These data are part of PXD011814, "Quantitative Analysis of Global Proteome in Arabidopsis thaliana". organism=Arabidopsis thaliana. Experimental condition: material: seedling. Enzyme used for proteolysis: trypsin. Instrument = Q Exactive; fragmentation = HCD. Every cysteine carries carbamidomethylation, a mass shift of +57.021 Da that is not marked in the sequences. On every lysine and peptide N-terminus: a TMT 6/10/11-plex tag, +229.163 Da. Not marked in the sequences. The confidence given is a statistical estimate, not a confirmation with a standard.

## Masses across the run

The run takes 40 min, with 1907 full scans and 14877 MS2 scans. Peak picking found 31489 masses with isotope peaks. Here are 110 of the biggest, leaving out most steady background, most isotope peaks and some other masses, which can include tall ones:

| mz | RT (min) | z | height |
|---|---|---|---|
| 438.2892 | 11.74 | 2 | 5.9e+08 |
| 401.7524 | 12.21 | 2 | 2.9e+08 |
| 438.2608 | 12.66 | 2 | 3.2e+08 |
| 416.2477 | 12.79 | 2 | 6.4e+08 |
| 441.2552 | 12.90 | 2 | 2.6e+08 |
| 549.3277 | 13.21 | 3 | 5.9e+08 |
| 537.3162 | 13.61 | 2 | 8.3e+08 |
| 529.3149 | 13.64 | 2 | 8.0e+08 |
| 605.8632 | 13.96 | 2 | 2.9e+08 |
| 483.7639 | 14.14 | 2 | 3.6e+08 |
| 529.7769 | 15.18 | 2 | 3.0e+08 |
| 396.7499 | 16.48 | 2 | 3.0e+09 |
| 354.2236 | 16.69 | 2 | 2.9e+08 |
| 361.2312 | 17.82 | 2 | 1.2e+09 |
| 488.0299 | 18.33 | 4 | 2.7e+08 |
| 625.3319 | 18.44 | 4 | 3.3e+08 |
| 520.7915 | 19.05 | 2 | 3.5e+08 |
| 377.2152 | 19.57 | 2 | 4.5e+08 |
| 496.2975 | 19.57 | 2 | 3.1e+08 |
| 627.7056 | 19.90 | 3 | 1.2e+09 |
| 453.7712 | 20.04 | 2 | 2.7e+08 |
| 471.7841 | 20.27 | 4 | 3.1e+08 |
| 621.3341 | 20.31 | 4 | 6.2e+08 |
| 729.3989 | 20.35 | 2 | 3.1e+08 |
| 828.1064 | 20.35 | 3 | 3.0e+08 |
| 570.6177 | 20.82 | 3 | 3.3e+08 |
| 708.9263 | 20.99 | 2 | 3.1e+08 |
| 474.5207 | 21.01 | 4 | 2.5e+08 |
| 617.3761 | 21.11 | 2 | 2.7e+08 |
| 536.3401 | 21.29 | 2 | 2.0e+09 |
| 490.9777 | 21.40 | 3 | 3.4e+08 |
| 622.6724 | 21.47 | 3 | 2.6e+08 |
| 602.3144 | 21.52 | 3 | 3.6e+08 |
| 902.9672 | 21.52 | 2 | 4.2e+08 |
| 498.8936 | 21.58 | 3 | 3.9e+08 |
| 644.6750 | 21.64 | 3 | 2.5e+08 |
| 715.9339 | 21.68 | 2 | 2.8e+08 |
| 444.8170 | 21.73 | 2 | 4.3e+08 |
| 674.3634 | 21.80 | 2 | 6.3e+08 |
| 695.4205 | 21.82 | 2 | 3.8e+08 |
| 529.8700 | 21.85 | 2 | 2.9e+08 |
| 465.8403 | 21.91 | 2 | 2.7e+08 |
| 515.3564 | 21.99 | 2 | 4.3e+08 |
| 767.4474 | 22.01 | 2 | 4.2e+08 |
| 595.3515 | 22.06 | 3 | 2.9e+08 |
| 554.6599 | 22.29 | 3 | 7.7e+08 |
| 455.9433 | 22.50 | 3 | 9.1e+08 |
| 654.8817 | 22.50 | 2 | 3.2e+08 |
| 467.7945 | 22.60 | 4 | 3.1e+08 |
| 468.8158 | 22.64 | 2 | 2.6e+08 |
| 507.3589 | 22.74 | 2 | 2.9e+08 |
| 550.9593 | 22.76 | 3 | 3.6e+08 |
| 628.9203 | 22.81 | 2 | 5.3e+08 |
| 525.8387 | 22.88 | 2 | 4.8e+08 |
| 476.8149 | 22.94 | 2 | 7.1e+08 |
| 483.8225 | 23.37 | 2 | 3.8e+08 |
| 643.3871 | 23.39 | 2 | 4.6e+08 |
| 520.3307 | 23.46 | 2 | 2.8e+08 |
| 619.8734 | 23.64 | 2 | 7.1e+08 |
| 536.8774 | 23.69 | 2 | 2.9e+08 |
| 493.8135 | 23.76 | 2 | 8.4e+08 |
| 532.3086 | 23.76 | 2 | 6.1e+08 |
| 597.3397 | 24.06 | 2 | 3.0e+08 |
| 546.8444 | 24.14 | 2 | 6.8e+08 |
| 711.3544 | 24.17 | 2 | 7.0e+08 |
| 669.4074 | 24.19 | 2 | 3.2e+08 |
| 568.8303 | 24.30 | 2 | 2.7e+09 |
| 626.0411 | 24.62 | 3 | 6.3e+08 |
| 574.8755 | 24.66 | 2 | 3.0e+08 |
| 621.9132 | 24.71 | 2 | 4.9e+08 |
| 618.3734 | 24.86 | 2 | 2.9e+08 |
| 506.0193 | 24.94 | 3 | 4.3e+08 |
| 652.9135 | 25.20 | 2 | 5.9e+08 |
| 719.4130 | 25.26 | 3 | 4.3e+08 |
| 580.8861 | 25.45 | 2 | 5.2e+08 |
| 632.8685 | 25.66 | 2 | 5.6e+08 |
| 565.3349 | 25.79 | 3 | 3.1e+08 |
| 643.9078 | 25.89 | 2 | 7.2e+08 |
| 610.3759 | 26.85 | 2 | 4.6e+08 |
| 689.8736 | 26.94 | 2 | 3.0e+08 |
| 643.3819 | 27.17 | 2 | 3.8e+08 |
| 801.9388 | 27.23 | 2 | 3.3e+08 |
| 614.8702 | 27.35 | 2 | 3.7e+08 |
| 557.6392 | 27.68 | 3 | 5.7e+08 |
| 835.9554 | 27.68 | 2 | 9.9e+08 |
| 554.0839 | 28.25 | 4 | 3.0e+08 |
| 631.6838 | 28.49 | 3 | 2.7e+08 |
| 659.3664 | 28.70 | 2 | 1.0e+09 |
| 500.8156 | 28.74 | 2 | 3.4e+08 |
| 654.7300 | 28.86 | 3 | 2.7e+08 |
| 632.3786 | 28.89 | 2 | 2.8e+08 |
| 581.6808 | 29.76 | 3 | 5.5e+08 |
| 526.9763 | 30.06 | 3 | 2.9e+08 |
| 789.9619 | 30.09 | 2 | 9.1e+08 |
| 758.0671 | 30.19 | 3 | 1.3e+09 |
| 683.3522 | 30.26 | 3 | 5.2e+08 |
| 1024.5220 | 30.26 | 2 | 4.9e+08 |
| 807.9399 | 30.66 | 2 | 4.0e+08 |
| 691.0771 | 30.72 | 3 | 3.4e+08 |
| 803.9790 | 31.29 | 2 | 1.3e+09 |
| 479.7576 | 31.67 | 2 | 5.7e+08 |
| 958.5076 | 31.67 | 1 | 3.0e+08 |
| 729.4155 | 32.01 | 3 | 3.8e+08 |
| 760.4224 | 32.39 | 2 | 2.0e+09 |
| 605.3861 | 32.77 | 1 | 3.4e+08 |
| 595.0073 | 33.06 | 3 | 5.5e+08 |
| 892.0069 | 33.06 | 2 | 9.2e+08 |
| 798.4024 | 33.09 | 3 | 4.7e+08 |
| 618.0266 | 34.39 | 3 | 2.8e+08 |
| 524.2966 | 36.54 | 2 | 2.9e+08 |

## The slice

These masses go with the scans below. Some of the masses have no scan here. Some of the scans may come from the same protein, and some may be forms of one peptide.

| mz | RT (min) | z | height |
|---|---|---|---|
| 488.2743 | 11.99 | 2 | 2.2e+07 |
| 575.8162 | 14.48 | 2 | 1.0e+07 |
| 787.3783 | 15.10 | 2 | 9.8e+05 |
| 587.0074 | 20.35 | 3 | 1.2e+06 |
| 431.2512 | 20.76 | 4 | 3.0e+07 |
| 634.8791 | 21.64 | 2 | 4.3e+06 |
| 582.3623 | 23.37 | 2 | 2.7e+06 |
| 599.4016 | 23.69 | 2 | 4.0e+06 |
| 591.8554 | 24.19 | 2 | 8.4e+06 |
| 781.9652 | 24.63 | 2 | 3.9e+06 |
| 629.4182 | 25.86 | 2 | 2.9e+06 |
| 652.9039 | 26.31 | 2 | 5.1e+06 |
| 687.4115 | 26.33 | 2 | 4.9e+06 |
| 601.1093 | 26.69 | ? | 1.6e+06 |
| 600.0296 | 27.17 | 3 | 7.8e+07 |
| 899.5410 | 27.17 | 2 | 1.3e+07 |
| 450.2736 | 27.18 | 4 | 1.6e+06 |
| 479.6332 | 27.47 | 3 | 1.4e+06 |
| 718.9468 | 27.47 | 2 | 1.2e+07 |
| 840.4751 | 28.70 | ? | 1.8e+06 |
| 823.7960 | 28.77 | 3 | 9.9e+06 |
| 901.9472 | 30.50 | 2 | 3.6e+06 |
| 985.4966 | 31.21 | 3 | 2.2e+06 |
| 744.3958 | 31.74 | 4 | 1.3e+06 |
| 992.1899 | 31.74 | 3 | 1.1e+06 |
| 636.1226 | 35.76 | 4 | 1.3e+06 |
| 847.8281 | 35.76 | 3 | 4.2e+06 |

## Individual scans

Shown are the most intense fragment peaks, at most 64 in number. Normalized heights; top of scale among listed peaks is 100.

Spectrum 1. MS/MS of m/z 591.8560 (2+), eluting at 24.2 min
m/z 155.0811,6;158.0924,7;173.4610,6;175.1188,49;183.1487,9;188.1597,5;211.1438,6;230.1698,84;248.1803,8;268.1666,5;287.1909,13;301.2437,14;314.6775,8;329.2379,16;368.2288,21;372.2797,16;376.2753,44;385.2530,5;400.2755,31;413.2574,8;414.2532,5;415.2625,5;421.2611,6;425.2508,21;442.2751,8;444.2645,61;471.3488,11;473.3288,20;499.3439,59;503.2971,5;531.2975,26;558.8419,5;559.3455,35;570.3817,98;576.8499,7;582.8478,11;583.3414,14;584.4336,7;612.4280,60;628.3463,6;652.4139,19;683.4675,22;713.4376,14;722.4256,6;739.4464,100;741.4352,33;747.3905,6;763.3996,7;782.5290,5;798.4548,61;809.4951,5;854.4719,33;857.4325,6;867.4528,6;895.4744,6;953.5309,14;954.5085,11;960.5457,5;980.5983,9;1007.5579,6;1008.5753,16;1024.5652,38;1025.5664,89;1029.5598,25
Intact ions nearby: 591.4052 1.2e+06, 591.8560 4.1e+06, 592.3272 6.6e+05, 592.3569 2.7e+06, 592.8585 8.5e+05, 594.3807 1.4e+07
Peaks accounted for:
175.1188 → y(1) +R
385.2530 → y(3) +PL
442.2751 → y(4) +G
652.4139 → y(6) +PL
739.4464 → y(7) +S
854.4719 → y(8) +D
329.2379 → b(1) +V
444.2645 → b(2) +D
531.2975 → b(3) +S
628.3463 → b(4) +P
741.4352 → b(5) +L
798.4548 → b(6) +G
158.0924 → y(1)-NH3
368.2288 → y(3)-NH3
425.2508 → y(4)-NH3
722.4256 → y(7)-NH3
301.2437 → a(1)
503.2971 → a(3)
713.4376 → a(5)
582.8478 → precursor-H2O++
583.3414 → precursor-NH3++
268.1666 → internal PLG
230.1698 → cleaved tag
Candidate peptides:
1. VDSPLGPLR: 99%

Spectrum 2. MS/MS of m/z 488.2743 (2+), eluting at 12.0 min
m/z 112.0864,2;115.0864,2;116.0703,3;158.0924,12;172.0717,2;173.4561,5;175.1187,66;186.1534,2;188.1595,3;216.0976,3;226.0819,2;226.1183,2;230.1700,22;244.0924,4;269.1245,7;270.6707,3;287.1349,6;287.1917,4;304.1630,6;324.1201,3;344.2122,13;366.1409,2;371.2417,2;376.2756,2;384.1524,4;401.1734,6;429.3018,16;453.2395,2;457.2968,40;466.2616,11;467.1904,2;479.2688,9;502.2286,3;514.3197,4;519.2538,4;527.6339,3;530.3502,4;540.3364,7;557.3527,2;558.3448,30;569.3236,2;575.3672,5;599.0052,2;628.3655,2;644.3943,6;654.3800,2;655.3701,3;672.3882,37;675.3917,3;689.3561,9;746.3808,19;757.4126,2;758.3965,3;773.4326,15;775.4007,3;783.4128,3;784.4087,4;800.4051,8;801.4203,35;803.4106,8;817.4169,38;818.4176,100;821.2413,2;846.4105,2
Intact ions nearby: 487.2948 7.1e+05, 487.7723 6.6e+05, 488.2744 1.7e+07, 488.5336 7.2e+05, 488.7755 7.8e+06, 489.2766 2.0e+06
Peaks accounted for:
175.1187 → y(1) +R
304.1630 → y(2) +E
519.2538 → y(4) +TN
689.3561 → y(6) +GL
287.1917 → b(1) +G
344.2122 → b(2) +G
457.2968 → b(3) +L
558.3448 → b(4) +T
672.3882 → b(5) +N
158.0924 → y(1)-NH3
287.1349 → y(2)-NH3
401.1734 → y(3)-NH3
502.2286 → y(4)-NH3
540.3364 → b(4)-H2O
654.3800 → b(5)-H2O
783.4128 → b(6)-H2O
784.4087 → b(6)-NH3
429.3018 → a(3)
530.3502 → a(4)
644.3943 → a(5)
479.2688 → precursor-H2O++
216.0976 → internal TN
226.0819 → internal NE-H2O
244.0924 → internal NE
112.0864 → Imm-R-NH3
230.1700 → cleaved tag
Candidate peptides:
1. GGLTNER: 99%

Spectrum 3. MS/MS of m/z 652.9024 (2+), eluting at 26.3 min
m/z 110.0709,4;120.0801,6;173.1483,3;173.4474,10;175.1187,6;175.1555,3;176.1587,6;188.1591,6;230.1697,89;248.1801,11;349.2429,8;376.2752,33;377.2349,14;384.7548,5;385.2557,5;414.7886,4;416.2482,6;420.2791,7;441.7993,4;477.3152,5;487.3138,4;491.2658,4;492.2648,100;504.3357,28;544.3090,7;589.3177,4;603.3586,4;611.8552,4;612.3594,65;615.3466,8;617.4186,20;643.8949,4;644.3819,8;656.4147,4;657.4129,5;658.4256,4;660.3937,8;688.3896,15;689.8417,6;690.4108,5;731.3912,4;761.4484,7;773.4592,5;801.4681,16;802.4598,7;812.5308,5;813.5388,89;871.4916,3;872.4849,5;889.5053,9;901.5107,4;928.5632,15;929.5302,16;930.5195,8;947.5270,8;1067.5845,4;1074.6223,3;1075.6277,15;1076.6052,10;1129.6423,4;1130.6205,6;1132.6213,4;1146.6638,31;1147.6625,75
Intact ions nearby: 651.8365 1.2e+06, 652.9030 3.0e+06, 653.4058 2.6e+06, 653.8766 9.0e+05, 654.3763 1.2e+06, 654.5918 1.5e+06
Peaks accounted for:
376.2752 → y(1) +K
504.3357 → y(2) +Q
617.4186 → y(3) +L
813.5388 → y(5) +PV
928.5632 → y(6) +D
377.2349 → b(1) +F
492.2648 → b(2) +D
589.3177 → b(3) +P
688.3896 → b(4) +V
801.4681 → b(5) +L
929.5302 → b(6) +Q
487.3138 → y(2)-NH3
349.2429 → a(1)
660.3937 → a(4)
643.8949 → precursor-H2O++
644.3819 → precursor-NH3++
120.0801 → Imm-F
230.1697 → cleaved tag
Candidate peptides:
1. FDPVLQK: 99%

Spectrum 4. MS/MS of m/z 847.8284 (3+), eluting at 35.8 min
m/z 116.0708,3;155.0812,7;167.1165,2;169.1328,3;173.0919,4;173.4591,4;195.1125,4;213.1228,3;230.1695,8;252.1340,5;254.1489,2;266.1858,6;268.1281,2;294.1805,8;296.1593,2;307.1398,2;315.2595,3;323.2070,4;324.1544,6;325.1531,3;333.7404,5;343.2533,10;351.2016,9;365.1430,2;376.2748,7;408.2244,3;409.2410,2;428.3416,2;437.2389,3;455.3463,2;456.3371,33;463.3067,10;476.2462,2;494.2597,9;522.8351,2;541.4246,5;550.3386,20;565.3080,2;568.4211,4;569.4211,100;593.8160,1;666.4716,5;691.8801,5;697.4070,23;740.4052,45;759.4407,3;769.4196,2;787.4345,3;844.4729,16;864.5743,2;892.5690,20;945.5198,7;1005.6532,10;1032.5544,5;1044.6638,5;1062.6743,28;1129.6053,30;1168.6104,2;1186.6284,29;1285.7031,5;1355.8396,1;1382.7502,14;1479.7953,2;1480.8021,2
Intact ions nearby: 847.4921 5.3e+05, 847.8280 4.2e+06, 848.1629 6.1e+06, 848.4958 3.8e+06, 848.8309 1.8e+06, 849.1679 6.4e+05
Peaks accounted for:
376.2748 → y(1) +K
463.3067 → y(2) +S
550.3386 → y(3) +S
697.4070 → y(4) +F
844.4729 → y(5) +F
945.5198 → y(6) +T
1032.5544 → y(7) +S
1129.6053 → y(8) +P
565.3080 → y(8)++
1186.6284 → y(9) +G
593.8160 → y(9)++
1285.7031 → y(10) +V
1382.7502 → y(11) +P
691.8801 → y(11)++
1479.7953 → y(12) +P
740.4052 → y(12)++
343.2533 → b(1) +I
456.3371 → b(2) +I
569.4211 → b(3) +I
666.4716 → b(4) +P
892.5690 → b(6) +PE
1005.6532 → b(7) +L
1062.6743 → b(8) +G
1355.8396 → b(11) +PPV
1168.6104 → y(9)-H2O
1044.6638 → b(8)-H2O
315.2595 → a(1)
428.3416 → a(2)
541.4246 → a(3)
864.5743 → a(6)
155.0812 → internal GP
167.1165 → internal PP-CO
195.1125 → internal PP
252.1340 → internal GPP
254.1489 → internal PVG
294.1805 → internal PPV
324.1544 → internal PPE
351.2016 → internal GPPV
437.2389 → internal IPPE
494.2597 → internal PPELG
230.1695 → cleaved tag
1480.8021 → y(12) iso1
Candidate peptides:
1. IIIPPELGPPVGPSTFFSSK: 99%

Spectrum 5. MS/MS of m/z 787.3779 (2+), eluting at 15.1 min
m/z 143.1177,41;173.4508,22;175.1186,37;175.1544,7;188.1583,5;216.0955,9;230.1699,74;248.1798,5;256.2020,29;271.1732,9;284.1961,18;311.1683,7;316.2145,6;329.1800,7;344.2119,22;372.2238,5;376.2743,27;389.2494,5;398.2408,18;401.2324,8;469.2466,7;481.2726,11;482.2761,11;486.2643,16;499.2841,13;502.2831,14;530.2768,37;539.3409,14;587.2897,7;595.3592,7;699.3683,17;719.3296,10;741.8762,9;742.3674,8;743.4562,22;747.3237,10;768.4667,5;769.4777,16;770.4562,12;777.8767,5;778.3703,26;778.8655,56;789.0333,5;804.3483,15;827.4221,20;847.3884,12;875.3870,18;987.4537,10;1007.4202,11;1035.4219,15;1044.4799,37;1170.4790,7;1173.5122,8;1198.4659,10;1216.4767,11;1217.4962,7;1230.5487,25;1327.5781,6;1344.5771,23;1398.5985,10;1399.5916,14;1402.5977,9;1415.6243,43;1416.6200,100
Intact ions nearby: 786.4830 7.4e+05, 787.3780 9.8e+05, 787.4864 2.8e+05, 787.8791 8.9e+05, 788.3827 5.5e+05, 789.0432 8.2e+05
Peaks accounted for:
376.2743 → y(1) +K
539.3409 → y(2) +Y
699.3683 → y(3) +C
827.4221 → y(5) +GA
987.4537 → y(6) +C
1044.4799 → y(7) +G
1173.5122 → y(8) +E
1230.5487 → y(9) +G
344.2119 → b(1) +N
401.2324 → b(2) +G
530.2768 → b(3) +E
587.2897 → b(4) +G
747.3237 → b(5) +C
804.3483 → b(6) +G
875.3870 → b(7) +A
1035.4219 → b(8) +C
1198.4659 → b(9) +Y
316.2145 → a(1)
502.2831 → a(3)
719.3296 → a(5)
847.3884 → a(7)
1007.4202 → a(8)
1170.4790 → a(9)
778.3703 → precursor-H2O++
778.8655 → precursor-NH3++
230.1699 → cleaved tag
Candidate peptides:
1. NGEGCGACYK: 99%

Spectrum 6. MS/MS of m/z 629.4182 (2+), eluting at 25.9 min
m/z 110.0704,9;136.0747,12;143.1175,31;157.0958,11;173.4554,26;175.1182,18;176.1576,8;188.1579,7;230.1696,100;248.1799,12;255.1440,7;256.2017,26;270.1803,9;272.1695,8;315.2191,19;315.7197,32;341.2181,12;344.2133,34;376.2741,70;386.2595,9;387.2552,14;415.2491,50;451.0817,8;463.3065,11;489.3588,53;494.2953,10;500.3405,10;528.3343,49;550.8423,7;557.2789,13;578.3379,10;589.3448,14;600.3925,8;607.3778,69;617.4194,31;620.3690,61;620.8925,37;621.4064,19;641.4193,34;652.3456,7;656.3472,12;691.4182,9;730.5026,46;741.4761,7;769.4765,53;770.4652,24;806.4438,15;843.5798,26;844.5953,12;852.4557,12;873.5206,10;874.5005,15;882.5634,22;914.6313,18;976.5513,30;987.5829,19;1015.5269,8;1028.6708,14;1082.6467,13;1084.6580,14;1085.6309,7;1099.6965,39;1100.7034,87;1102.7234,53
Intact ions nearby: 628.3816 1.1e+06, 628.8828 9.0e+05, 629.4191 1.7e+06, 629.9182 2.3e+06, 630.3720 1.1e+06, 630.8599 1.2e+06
Peaks accounted for:
376.2741 → y(1) +K
489.3588 → y(2) +I
617.4194 → y(3) +Q
730.5026 → y(4) +L
843.5798 → y(5) +L
914.6313 → y(6) +A
344.2133 → b(1) +N
415.2491 → b(2) +A
528.3343 → b(3) +L
641.4193 → b(4) +L
769.4765 → b(5) +Q
882.5634 → b(6) +I
600.3925 → y(3)-NH3
387.2552 → a(2)
500.3405 → a(3)
230.1696 → cleaved tag
Candidate peptides:
1. NALLQIK: 99%

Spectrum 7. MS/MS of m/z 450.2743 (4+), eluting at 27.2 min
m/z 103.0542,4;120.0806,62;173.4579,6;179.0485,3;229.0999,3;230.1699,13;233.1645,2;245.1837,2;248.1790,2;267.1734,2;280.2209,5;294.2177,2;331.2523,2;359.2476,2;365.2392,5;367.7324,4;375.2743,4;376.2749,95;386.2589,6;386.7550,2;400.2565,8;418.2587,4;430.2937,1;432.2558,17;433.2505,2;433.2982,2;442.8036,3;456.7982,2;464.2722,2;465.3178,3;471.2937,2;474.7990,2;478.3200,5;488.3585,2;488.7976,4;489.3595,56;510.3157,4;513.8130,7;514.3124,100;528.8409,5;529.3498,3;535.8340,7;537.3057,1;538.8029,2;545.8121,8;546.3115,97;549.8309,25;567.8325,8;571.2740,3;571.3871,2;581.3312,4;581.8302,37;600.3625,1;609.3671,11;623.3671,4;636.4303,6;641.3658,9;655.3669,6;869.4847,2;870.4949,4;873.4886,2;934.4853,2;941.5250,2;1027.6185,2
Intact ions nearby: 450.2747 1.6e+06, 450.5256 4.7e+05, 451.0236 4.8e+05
Peaks accounted for:
376.2749 → y(1) +K
489.3595 → y(2) +L
245.1837 → y(2)++
636.4303 → y(3) +F
294.2177 → b(1)++ +K
367.7324 → b(2)++ +M[+15.9949]
432.2558 → b(3)++ +E
488.7976 → b(4)++ +L
546.3115 → b(5)++ +D
581.8302 → b(6)++ +A
655.3669 → b(7)++ +F
359.2476 → y(1)-NH3
1027.6185 → b(5)-CH4SO
537.3057 → b(5)-H2O++
120.0806 → Imm-F
230.1699 → cleaved tag
Candidate peptides:
1. KM[+15.9949]ELDAFLK: 99%

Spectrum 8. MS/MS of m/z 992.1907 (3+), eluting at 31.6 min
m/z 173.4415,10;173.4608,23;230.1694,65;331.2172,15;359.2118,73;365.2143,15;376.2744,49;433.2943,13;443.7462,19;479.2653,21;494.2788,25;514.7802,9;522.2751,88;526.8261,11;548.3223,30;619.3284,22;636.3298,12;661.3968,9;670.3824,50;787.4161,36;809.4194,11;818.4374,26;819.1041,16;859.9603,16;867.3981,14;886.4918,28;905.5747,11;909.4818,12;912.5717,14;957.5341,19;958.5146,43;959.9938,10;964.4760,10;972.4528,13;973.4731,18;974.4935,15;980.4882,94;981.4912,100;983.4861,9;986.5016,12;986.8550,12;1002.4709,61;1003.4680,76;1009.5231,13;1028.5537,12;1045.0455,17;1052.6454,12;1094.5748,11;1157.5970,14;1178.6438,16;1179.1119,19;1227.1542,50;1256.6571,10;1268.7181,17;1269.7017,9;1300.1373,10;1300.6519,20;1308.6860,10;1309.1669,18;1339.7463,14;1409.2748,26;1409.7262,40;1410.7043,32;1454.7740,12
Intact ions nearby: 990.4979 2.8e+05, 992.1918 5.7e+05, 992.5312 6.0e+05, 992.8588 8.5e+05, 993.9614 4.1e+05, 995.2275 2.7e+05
Peaks accounted for:
376.2744 → y(1) +K
548.3223 → y(3) +GD
905.5747 → y(4) +K
1052.6454 → y(5) +F
526.8261 → y(5)++
1268.7181 → y(7) +SE
1339.7463 → y(8) +A
670.3824 → y(8)++
1454.7740 → y(9) +D
809.4194 → y(10)++ +Y
859.9603 → y(11)++ +T
909.4818 → y(12)++ +V
1009.5231 → y(14)++ +AE
1045.0455 → y(15)++ +A
1094.5748 → y(16)++ +V
1178.6438 → y(18)++ +PA
1227.1542 → y(19)++ +P
818.4374 → y(19)+++
1308.6860 → y(20)++ +Y
359.2118 → b(1) +E
522.2751 → b(2) +Y
619.3284 → b(3) +P
787.4161 → b(5) +PA
886.4918 → b(6) +V
957.5341 → b(7) +A
1028.5537 → b(8) +A
1157.5970 → b(9) +E
1256.6571 → b(10) +V
1300.1373 → b(20)++
331.2172 → a(1)
494.2788 → a(2)
986.5016 → precursor-NH3+++
365.2143 → internal PPAV
230.1694 → cleaved tag
Candidate peptides:
1. EYPPAVAAEVTYDASEFKGDK: 99%

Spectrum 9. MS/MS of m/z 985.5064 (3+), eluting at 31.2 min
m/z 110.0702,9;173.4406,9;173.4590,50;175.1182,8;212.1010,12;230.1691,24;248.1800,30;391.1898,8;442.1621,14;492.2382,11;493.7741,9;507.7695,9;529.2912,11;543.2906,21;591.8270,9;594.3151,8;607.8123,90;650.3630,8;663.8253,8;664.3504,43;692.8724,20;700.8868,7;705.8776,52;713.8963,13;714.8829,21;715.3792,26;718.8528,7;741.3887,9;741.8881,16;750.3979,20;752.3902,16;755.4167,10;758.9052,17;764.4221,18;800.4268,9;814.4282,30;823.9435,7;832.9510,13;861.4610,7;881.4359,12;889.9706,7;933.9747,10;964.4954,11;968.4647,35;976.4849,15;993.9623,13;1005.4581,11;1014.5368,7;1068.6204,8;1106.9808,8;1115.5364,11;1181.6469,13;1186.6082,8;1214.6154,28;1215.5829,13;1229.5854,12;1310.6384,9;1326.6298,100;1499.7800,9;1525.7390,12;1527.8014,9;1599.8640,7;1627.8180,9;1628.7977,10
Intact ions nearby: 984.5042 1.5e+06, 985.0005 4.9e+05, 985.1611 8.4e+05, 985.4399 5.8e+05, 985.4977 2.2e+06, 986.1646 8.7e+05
Peaks accounted for: none made
Candidate peptides: not identified

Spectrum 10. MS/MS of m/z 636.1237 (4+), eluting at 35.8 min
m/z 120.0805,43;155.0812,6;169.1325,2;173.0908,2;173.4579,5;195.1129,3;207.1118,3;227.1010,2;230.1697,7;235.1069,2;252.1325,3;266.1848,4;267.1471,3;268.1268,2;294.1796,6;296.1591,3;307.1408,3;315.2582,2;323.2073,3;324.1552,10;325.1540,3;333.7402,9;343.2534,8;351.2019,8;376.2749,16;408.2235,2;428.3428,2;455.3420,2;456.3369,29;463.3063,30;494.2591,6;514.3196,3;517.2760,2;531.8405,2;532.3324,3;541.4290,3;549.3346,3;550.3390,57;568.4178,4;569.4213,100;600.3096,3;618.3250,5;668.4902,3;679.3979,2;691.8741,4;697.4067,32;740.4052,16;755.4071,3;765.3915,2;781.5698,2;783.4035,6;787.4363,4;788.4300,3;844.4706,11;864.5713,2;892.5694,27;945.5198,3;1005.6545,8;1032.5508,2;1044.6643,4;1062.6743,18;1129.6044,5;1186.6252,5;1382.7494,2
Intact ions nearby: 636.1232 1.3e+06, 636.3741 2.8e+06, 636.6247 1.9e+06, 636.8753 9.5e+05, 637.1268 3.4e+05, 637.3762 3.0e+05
Same neutral mass as scan 4, in a different charge state and at about the same time. Shared peaks include scan 4's y(5), y(6), y(7), y(8), y(9), y(11), y(11)++ and y(12)++.
Peaks accounted for:
376.2749 → y(1) +K
463.3063 → y(2) +S
550.3390 → y(3) +S
697.4067 → y(4) +F
844.4706 → y(5) +F
945.5198 → y(6) +T
1032.5508 → y(7) +S
1129.6044 → y(8) +P
1186.6252 → y(9) +G
1382.7494 → y(11) +PV
691.8741 → y(11)++
740.4052 → y(12)++ +P
343.2534 → b(1) +I
456.3369 → b(2) +I
569.4213 → b(3) +I
892.5694 → b(6) +PPE
1005.6545 → b(7) +L
1062.6743 → b(8) +G
532.3324 → y(3)-H2O
679.3979 → y(4)-H2O
1044.6643 → b(8)-H2O
315.2582 → a(1)
428.3428 → a(2)
541.4290 → a(3)
864.5713 → a(6)
155.0812 → internal GP
195.1129 → internal PP
207.1118 → internal FS-CO
227.1010 → internal PE
235.1069 → internal FS
252.1325 → internal GPP
294.1796 → internal PPV
324.1552 → internal PPE
351.2019 → internal GPPV
494.2591 → internal PPELG
120.0805 → Imm-F
230.1697 → cleaved tag
Candidate peptides:
1. IIIPPELGPPVGPSTFFSSK: 99%

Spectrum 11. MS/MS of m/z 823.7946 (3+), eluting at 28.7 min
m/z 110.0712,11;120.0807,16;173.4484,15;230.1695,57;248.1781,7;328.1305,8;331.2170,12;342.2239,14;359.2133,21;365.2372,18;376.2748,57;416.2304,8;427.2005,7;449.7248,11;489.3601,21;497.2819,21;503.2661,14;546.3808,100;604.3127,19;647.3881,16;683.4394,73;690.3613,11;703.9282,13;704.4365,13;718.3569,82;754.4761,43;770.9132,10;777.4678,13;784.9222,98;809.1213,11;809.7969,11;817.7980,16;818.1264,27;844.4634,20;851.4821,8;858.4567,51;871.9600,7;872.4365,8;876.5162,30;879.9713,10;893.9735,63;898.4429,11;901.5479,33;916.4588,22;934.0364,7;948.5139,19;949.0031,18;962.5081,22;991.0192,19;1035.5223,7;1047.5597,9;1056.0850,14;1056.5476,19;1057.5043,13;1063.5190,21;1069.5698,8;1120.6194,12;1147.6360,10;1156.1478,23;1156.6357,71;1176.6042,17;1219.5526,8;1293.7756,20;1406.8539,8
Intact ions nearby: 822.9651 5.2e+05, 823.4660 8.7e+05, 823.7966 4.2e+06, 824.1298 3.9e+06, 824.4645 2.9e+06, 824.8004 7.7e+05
Peaks accounted for: none made
Candidate peptides: unknown

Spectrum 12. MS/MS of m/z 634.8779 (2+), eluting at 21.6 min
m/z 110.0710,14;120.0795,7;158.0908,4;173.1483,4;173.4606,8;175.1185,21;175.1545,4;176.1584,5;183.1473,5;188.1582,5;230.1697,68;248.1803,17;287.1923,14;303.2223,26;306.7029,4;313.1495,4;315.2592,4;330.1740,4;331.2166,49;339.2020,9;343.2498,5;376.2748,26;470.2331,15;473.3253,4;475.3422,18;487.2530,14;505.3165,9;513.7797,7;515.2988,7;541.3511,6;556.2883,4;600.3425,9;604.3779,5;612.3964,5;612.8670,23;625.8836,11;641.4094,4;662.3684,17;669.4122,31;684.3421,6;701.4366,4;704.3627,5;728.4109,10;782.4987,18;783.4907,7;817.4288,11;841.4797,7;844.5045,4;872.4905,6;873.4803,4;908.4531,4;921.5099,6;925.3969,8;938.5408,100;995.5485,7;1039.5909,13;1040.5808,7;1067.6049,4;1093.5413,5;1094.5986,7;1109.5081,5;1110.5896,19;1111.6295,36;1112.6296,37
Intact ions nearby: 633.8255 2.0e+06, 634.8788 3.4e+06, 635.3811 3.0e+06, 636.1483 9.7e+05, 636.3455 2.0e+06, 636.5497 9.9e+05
Peaks accounted for:
175.1185 → y(1) +R
487.2530 → y(5)
600.3425 → y(6) +L
728.4109 → y(7) +Q
841.4797 → y(8) +L
938.5408 → y(9) +P
331.2166 → b(1) +T
541.3511 → b(3) +PL
669.4122 → b(4) +Q
782.4987 → b(5) +L
158.0908 → y(1)-NH3
470.2331 → y(5)-NH3
921.5099 → y(9)-NH3
303.2223 → a(1)
625.8836 → precursor-H2O++
313.1495 → internal PSGA
339.2020 → internal PLQ
230.1697 → cleaved tag
Candidate peptides:
1. TPLQLPSGAR: 99%

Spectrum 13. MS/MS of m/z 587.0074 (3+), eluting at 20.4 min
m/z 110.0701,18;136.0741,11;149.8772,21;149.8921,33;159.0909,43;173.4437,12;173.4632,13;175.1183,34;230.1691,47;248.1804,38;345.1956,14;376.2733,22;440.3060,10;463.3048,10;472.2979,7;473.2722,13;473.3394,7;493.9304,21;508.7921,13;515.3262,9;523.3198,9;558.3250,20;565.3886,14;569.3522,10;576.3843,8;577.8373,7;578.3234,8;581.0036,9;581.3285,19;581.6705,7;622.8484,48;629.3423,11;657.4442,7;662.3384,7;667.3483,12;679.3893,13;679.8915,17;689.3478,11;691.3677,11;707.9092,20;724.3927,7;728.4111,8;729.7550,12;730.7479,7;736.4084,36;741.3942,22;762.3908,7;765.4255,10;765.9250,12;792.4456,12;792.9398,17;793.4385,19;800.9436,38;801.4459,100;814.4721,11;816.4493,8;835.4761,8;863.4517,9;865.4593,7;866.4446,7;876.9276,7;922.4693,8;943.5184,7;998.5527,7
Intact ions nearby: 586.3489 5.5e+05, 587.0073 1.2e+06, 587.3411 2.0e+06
Peaks accounted for:
175.1183 → y(1) +R
515.3262 → y(4) +INI
814.4721 → y(7) +AVE
943.5184 → y(8) +E
707.9092 → y(10)++ +NK
345.1956 → b(1) +D
473.2722 → b(4)++ +NKE
508.7921 → b(5)++ +A
558.3250 → b(6)++ +V
622.8484 → b(7)++ +E
679.3893 → b(8)++ +I
736.4084 → b(9)++ +N
792.9398 → b(10)++ +I
998.5527 → b(5)-H2O
581.0036 → precursor-H2O+++
581.3285 → precursor-NH3+++
230.1691 → cleaved tag
679.8915 → b(8)++ iso1
793.4385 → b(10)++ iso1
Candidate peptides:
1. DNKEAVEINIR: 99%

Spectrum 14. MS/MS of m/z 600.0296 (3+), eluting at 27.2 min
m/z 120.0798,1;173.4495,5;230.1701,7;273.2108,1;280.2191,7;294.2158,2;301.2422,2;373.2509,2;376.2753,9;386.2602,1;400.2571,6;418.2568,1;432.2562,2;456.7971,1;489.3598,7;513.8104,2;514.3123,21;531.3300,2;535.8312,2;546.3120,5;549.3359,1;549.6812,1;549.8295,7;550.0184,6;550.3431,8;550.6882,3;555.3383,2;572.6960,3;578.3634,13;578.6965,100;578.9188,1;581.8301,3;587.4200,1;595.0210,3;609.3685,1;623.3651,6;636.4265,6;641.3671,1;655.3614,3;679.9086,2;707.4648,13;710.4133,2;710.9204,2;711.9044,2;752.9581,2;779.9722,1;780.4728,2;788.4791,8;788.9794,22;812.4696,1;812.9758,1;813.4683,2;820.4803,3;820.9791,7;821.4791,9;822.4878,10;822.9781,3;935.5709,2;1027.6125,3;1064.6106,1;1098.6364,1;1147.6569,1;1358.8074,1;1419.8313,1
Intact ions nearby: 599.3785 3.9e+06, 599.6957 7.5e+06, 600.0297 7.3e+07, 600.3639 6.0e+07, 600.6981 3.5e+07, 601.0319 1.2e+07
The same neutral mass as scan 7, at another charge and at about the same time. Recurring here: that scan's b(1)++, b(3)++, b(5)++, b(6)++, b(7)++, y(1), y(2) and y(3).
Peaks accounted for:
376.2753 → y(1) +K
489.3598 → y(2) +L
636.4265 → y(3) +F
707.4648 → y(4) +A
822.4878 → y(5) +D
935.5709 → y(6) +L
1064.6106 → y(7) +E
587.4200 → b(1) +K
294.2158 → b(1)++
432.2562 → b(3)++ +M[+15.9949]E
546.3120 → b(5)++ +LD
581.8301 → b(6)++ +A
655.3614 → b(7)++ +F
711.9044 → b(8)++ +L
1147.6569 → y(8)-CH4SO
1027.6125 → b(5)-CH4SO
1358.8074 → b(8)-CH4SO
578.6965 → precursor-CH4SO+++
120.0798 → Imm-F
230.1701 → cleaved tag
Candidate peptides:
1. KM[+15.9949]ELDAFLK: 99%

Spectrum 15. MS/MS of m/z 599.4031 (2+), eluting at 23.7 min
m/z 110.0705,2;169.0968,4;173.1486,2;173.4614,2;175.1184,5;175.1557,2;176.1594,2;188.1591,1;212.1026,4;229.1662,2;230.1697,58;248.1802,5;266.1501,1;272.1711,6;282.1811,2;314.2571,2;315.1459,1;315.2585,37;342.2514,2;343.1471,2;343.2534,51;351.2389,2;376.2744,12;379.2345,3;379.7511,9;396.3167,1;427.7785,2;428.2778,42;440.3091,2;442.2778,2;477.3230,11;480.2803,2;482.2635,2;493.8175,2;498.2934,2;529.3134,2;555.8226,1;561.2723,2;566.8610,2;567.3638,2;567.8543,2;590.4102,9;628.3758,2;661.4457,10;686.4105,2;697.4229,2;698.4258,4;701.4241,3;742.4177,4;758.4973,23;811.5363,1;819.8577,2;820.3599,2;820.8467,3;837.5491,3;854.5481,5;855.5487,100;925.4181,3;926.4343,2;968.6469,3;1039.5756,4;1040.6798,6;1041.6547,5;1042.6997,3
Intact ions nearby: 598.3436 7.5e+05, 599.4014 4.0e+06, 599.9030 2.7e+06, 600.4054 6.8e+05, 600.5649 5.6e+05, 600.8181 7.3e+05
Peaks accounted for:
376.2744 → y(1) +K
477.3230 → y(2) +T
590.4102 → y(3) +L
661.4457 → y(4) +A
758.4973 → y(5) +P
379.7511 → y(5)++
855.5487 → y(6) +P
428.2778 → y(6)++
343.2534 → b(1) +I
440.3091 → b(2) +P
315.2585 → a(1)
169.0968 → internal PA
266.1501 → internal PPA
282.1811 → internal PAL
379.2345 → internal PPAL
480.2803 → internal PPALT
230.1697 → cleaved tag
Candidate peptides:
1. IPPALTK: 98%

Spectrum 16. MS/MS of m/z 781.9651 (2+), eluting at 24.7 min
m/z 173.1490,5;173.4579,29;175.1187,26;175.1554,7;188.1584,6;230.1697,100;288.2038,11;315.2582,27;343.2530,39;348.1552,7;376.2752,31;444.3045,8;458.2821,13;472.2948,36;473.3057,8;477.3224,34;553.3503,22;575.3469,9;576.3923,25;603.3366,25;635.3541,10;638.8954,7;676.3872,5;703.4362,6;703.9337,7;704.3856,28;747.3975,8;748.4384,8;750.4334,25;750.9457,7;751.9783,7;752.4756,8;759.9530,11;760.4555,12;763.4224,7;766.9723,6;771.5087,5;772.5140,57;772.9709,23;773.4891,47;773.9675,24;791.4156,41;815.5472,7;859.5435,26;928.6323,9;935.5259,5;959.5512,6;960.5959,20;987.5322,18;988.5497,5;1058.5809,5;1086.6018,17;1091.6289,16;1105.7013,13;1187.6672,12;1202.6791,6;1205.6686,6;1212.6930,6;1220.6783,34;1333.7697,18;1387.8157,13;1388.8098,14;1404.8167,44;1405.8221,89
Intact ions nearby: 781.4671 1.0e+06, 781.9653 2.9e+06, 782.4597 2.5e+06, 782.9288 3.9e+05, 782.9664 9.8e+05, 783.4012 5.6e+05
Peaks accounted for:
376.2752 → y(1) +K
477.3224 → y(2) +T
576.3923 → y(3) +V
772.5140 → y(5) +PV
859.5435 → y(6) +S
960.5959 → y(7) +T
1091.6289 → y(8) +M
1220.6783 → y(9) +E
343.2530 → b(1) +I
472.2948 → b(2) +E
603.3366 → b(3) +M
704.3856 → b(4) +T
791.4156 → b(5) +S
987.5322 → b(7) +PV
1086.6018 → b(8) +V
1187.6672 → b(9) +T
1202.6791 → y(9)-H2O
315.2582 → a(1)
444.3045 → a(2)
575.3469 → a(3)
676.3872 → a(4)
763.4224 → a(5)
772.9709 → precursor-H2O++
230.1697 → cleaved tag
Candidate peptides:
1. IEMTSPVVTK: 99%

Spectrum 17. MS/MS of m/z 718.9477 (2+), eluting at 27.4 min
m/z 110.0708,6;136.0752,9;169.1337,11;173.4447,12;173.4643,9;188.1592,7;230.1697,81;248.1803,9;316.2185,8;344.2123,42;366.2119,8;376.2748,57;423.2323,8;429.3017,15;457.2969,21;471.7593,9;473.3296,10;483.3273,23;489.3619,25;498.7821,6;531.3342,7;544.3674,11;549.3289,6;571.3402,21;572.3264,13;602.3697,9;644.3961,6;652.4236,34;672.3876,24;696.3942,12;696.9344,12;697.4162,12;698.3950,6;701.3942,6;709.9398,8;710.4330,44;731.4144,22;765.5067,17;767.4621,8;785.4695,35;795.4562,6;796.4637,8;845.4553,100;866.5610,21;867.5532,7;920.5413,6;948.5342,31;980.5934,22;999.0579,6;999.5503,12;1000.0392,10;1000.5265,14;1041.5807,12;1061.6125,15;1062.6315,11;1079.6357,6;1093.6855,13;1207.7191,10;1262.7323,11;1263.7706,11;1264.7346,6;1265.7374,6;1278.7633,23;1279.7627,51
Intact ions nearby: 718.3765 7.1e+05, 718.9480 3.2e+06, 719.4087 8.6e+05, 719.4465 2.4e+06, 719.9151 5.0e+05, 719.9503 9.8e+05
Peaks accounted for:
376.2748 → y(1) +K
489.3619 → y(2) +L
652.4236 → y(3) +Y
765.5067 → y(4) +L
866.5610 → y(5) +T
980.5934 → y(6) +N
1093.6855 → y(7) +L
344.2123 → b(1) +N
457.2969 → b(2) +L
571.3402 → b(3) +N
672.3876 → b(4) +T
785.4695 → b(5) +L
948.5342 → b(6) +Y
1061.6125 → b(7) +L
767.4621 → b(5)-H2O
316.2185 → a(1)
429.3017 → a(2)
644.3961 → a(4)
920.5413 → a(6)
709.9398 → precursor-H2O++
710.4330 → precursor-NH3++
136.0752 → Imm-Y
230.1697 → cleaved tag
Candidate peptides:
1. NLNTLYLK: 99%

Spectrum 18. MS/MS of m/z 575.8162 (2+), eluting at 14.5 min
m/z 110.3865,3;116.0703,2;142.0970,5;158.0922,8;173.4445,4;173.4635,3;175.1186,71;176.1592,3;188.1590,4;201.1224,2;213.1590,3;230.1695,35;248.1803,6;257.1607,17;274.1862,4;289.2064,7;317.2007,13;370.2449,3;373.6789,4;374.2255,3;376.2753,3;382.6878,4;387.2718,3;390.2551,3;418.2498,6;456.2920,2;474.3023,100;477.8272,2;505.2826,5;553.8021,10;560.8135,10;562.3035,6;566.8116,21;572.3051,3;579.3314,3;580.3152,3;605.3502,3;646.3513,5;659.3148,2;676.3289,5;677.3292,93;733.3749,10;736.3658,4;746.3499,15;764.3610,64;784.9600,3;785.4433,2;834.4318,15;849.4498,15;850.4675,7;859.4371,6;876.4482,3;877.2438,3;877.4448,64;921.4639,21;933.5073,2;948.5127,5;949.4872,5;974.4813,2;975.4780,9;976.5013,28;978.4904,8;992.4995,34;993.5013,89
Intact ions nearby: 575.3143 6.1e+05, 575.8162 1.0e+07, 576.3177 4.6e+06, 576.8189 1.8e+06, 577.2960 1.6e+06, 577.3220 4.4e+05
Peaks accounted for:
175.1186 → y(1) +R
274.1862 → y(2) +V
387.2718 → y(3) +L
474.3023 → y(4) +S
646.3513 → y(6) +GD
733.3749 → y(7) +S
834.4318 → y(8) +T
317.2007 → b(1) +S
418.2498 → b(2) +T
505.2826 → b(3) +S
562.3035 → b(4) +G
677.3292 → b(5) +D
764.3610 → b(6) +S
877.4448 → b(7) +L
976.5013 → b(8) +V
158.0922 → y(1)-NH3
257.1607 → y(2)-NH3
370.2449 → y(3)-NH3
456.2920 → y(4)-H2O
572.3051 → y(5)-NH3
659.3148 → b(5)-H2O
746.3499 → b(6)-H2O
859.4371 → b(7)-H2O
289.2064 → a(1)
390.2551 → a(2)
736.3658 → a(6)
849.4498 → a(7)
948.5127 → a(8)
566.8116 → precursor-H2O++
201.1224 → internal SL
213.1590 → internal LV
230.1695 → cleaved tag
Candidate peptides:
1. STSGDSLVR: 99%

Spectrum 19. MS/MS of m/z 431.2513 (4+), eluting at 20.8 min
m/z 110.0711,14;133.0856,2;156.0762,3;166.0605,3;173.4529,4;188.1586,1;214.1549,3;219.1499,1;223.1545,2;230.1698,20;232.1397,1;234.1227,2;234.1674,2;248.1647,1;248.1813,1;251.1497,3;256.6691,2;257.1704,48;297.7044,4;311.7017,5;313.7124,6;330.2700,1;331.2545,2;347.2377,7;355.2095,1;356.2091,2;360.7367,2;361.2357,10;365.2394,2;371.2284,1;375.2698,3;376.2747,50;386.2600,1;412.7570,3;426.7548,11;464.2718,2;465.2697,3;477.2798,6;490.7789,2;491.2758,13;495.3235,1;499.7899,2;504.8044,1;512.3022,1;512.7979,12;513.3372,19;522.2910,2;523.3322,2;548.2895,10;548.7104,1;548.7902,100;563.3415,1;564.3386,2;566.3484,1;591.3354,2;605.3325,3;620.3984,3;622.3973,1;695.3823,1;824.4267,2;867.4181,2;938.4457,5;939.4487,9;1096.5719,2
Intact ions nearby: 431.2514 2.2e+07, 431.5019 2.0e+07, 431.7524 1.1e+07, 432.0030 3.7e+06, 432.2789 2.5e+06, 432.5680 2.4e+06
Peaks accounted for: none made
Candidate peptides: no reliable match

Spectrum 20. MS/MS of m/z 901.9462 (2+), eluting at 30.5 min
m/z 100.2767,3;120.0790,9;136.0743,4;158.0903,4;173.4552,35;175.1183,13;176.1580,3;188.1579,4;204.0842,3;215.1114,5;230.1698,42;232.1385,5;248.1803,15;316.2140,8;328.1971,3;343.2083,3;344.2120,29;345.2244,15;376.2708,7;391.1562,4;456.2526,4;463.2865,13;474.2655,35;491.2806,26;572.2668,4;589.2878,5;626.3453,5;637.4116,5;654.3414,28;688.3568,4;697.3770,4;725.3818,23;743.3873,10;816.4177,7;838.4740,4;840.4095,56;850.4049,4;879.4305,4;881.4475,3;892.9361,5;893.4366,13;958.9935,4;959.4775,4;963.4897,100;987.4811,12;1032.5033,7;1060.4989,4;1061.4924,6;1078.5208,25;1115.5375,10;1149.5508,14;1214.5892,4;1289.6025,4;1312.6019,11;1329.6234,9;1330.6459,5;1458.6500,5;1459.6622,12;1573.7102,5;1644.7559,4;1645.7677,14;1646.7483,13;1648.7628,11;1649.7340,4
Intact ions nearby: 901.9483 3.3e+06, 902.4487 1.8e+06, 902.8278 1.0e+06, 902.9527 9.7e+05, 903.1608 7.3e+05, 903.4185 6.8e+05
Peaks accounted for:
175.1183 → y(1) +R
232.1385 → y(2) +G
345.2244 → y(3) +I
474.2655 → y(4) +E
589.2878 → y(5) +D
688.3568 → y(6) +V
816.4177 → y(7) +Q
963.4897 → y(8) +F
1078.5208 → y(9) +N[+0.9840]
1149.5508 → y(10) +A
1312.6019 → y(11) +Y
1459.6622 → y(12) +F
344.2120 → b(1) +N
491.2806 → b(2) +F
654.3414 → b(3) +Y
725.3818 → b(4) +A
840.4095 → b(5) +N[+0.9840]
987.4811 → b(6) +F
1115.5375 → b(7) +Q
1214.5892 → b(8) +V
1329.6234 → b(9) +D
1458.6500 → b(10) +E
158.0903 → y(1)-NH3
215.1114 → y(2)-NH3
328.1971 → y(3)-NH3
456.2526 → y(4)-H2O
572.2668 → y(5)-NH3
1060.4989 → y(9)-H2O
1061.4924 → y(9)-NH3
316.2140 → a(1)
463.2865 → a(2)
626.3453 → a(3)
959.4775 → a(6)
892.9361 → precursor-H2O++
893.4366 → precursor-NH3++
120.0790 → Imm-F
136.0743 → Imm-Y
230.1698 → cleaved tag
Candidate peptides:
1. NFYAN[+0.9840]FQVDEIGR: 99%

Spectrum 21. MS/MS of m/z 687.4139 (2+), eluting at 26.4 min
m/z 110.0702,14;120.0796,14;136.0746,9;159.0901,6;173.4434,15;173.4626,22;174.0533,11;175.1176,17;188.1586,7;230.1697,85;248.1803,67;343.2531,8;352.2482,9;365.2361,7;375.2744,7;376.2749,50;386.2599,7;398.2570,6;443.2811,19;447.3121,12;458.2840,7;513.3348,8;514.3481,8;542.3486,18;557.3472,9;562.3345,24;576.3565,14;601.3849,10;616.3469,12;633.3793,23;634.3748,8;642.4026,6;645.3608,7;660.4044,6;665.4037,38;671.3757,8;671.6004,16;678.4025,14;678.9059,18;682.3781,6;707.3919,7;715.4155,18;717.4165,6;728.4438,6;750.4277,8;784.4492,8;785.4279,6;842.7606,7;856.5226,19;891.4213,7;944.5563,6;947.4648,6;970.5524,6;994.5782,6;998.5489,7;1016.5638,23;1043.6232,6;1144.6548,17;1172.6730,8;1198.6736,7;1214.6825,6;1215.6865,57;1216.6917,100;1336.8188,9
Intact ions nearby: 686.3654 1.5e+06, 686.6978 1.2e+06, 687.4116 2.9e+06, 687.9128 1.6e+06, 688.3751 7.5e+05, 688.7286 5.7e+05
Peaks accounted for: none made
Candidate peptides: unassigned

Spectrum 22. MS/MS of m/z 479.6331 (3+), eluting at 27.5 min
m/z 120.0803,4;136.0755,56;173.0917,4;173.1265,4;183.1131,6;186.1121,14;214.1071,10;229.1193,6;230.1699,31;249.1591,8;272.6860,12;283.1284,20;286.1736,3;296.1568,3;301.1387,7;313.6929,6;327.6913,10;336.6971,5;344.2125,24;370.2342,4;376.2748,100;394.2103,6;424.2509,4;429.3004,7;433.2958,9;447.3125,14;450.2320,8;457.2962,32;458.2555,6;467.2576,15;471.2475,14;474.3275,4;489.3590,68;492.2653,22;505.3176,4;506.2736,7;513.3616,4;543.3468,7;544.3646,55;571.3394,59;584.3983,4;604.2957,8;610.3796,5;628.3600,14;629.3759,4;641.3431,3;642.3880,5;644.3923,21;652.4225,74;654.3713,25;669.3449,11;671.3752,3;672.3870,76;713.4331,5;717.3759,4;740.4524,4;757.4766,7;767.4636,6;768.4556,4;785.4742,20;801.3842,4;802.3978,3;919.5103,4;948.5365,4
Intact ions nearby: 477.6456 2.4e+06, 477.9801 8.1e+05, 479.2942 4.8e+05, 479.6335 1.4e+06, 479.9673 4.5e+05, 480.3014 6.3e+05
The same neutral mass as scan 17, in a different charge state and at about the same time. Recurring here: that scan's b(2), b(3), b(4), b(5), b(6), y(1), y(2) and y(3).
Peaks accounted for:
376.2748 → y(1) +K
489.3590 → y(2) +L
652.4225 → y(3) +Y
344.2125 → b(1) +N
457.2962 → b(2) +L
571.3394 → b(3) +N
672.3870 → b(4) +T
785.4742 → b(5) +L
948.5365 → b(6) +Y
654.3713 → b(4)-H2O
767.4636 → b(5)-H2O
429.3004 → a(2)
543.3468 → a(3)
644.3923 → a(4)
757.4766 → a(5)
136.0755 → Imm-Y
230.1699 → cleaved tag
Candidate peptides:
1. NLNTLYLK: 99%

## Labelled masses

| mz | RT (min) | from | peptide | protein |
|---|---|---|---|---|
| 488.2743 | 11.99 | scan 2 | GGLTNER | ATPA |
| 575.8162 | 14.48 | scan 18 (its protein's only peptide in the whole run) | STSGDSLVR | CAT9 (rests on one peptide) |
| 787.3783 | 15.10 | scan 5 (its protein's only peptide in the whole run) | NGEGCGACYK | EXPB3 (rests on one peptide) |
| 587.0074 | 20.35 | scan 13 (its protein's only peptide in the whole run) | DNKEAVEINIR | OVA7 (rests on one peptide) |
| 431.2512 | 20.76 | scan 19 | unknown | - |
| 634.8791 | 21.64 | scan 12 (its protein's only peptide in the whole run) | TPLQLPSGAR | AMC1 (rests on one peptide) |
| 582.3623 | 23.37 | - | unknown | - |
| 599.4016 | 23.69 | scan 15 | IPPALTK | FLR1 |
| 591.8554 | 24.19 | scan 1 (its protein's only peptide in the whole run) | VDSPLGPLR | OEP80 (rests on one peptide) |
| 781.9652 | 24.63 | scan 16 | IEMTSPVVTK | SOUL-1 |
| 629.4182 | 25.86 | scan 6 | NALLQIK | FLR1 |
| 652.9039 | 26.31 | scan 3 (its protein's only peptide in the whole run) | FDPVLQK | AAO2 (rests on one peptide) |
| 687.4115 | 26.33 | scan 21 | unknown | - |
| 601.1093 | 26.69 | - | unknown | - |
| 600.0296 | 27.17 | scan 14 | KM[+15.9949]ELDAFLK | ATPA |
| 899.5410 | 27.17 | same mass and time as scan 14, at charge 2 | KM[+15.9949]ELDAFLK | ATPA |
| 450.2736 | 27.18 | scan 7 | KM[+15.9949]ELDAFLK | ATPA |
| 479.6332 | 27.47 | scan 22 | NLNTLYLK | FLR1 |
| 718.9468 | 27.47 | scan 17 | NLNTLYLK | FLR1 |
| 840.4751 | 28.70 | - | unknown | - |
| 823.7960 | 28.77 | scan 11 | unknown | - |
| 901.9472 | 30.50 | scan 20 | NFYAN[+0.9840]FQVDEIGR | ATPA |
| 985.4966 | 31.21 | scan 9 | unknown | - |
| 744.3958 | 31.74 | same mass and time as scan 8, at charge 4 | EYPPAVAAEVTYDASEFKGDK | SOUL-1 |
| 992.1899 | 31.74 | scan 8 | EYPPAVAAEVTYDASEFKGDK | SOUL-1 |
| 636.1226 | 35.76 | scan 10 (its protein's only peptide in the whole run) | IIIPPELGPPVGPSTFFSSK | FKBP20-2 (rests on one peptide) |
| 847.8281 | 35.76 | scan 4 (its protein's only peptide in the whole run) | IIIPPELGPPVGPSTFFSSK | FKBP20-2 (rests on one peptide) |

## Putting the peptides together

- Scans 2, 7, 14 and 20: 3 peptides of ATP synthase subunit alpha, mitochondrial (ATPA, P92549). These scans cover residues 20-32 and 485-500 of its 507 residues.
- Scans 6, 15, 17 and 22: 3 peptides of Leucine-rich repeat protein FLOR 1 (FLR1, Q9LH52). These scans cover residues 30-36, 116-123 and 274-280 of its 325 residues.
- Scans 8 and 16: 2 peptides of SOUL heme-binding family protein (SOUL-1, F4IRX7). These scans cover residues 59-79 and 132-141 of its 246 residues.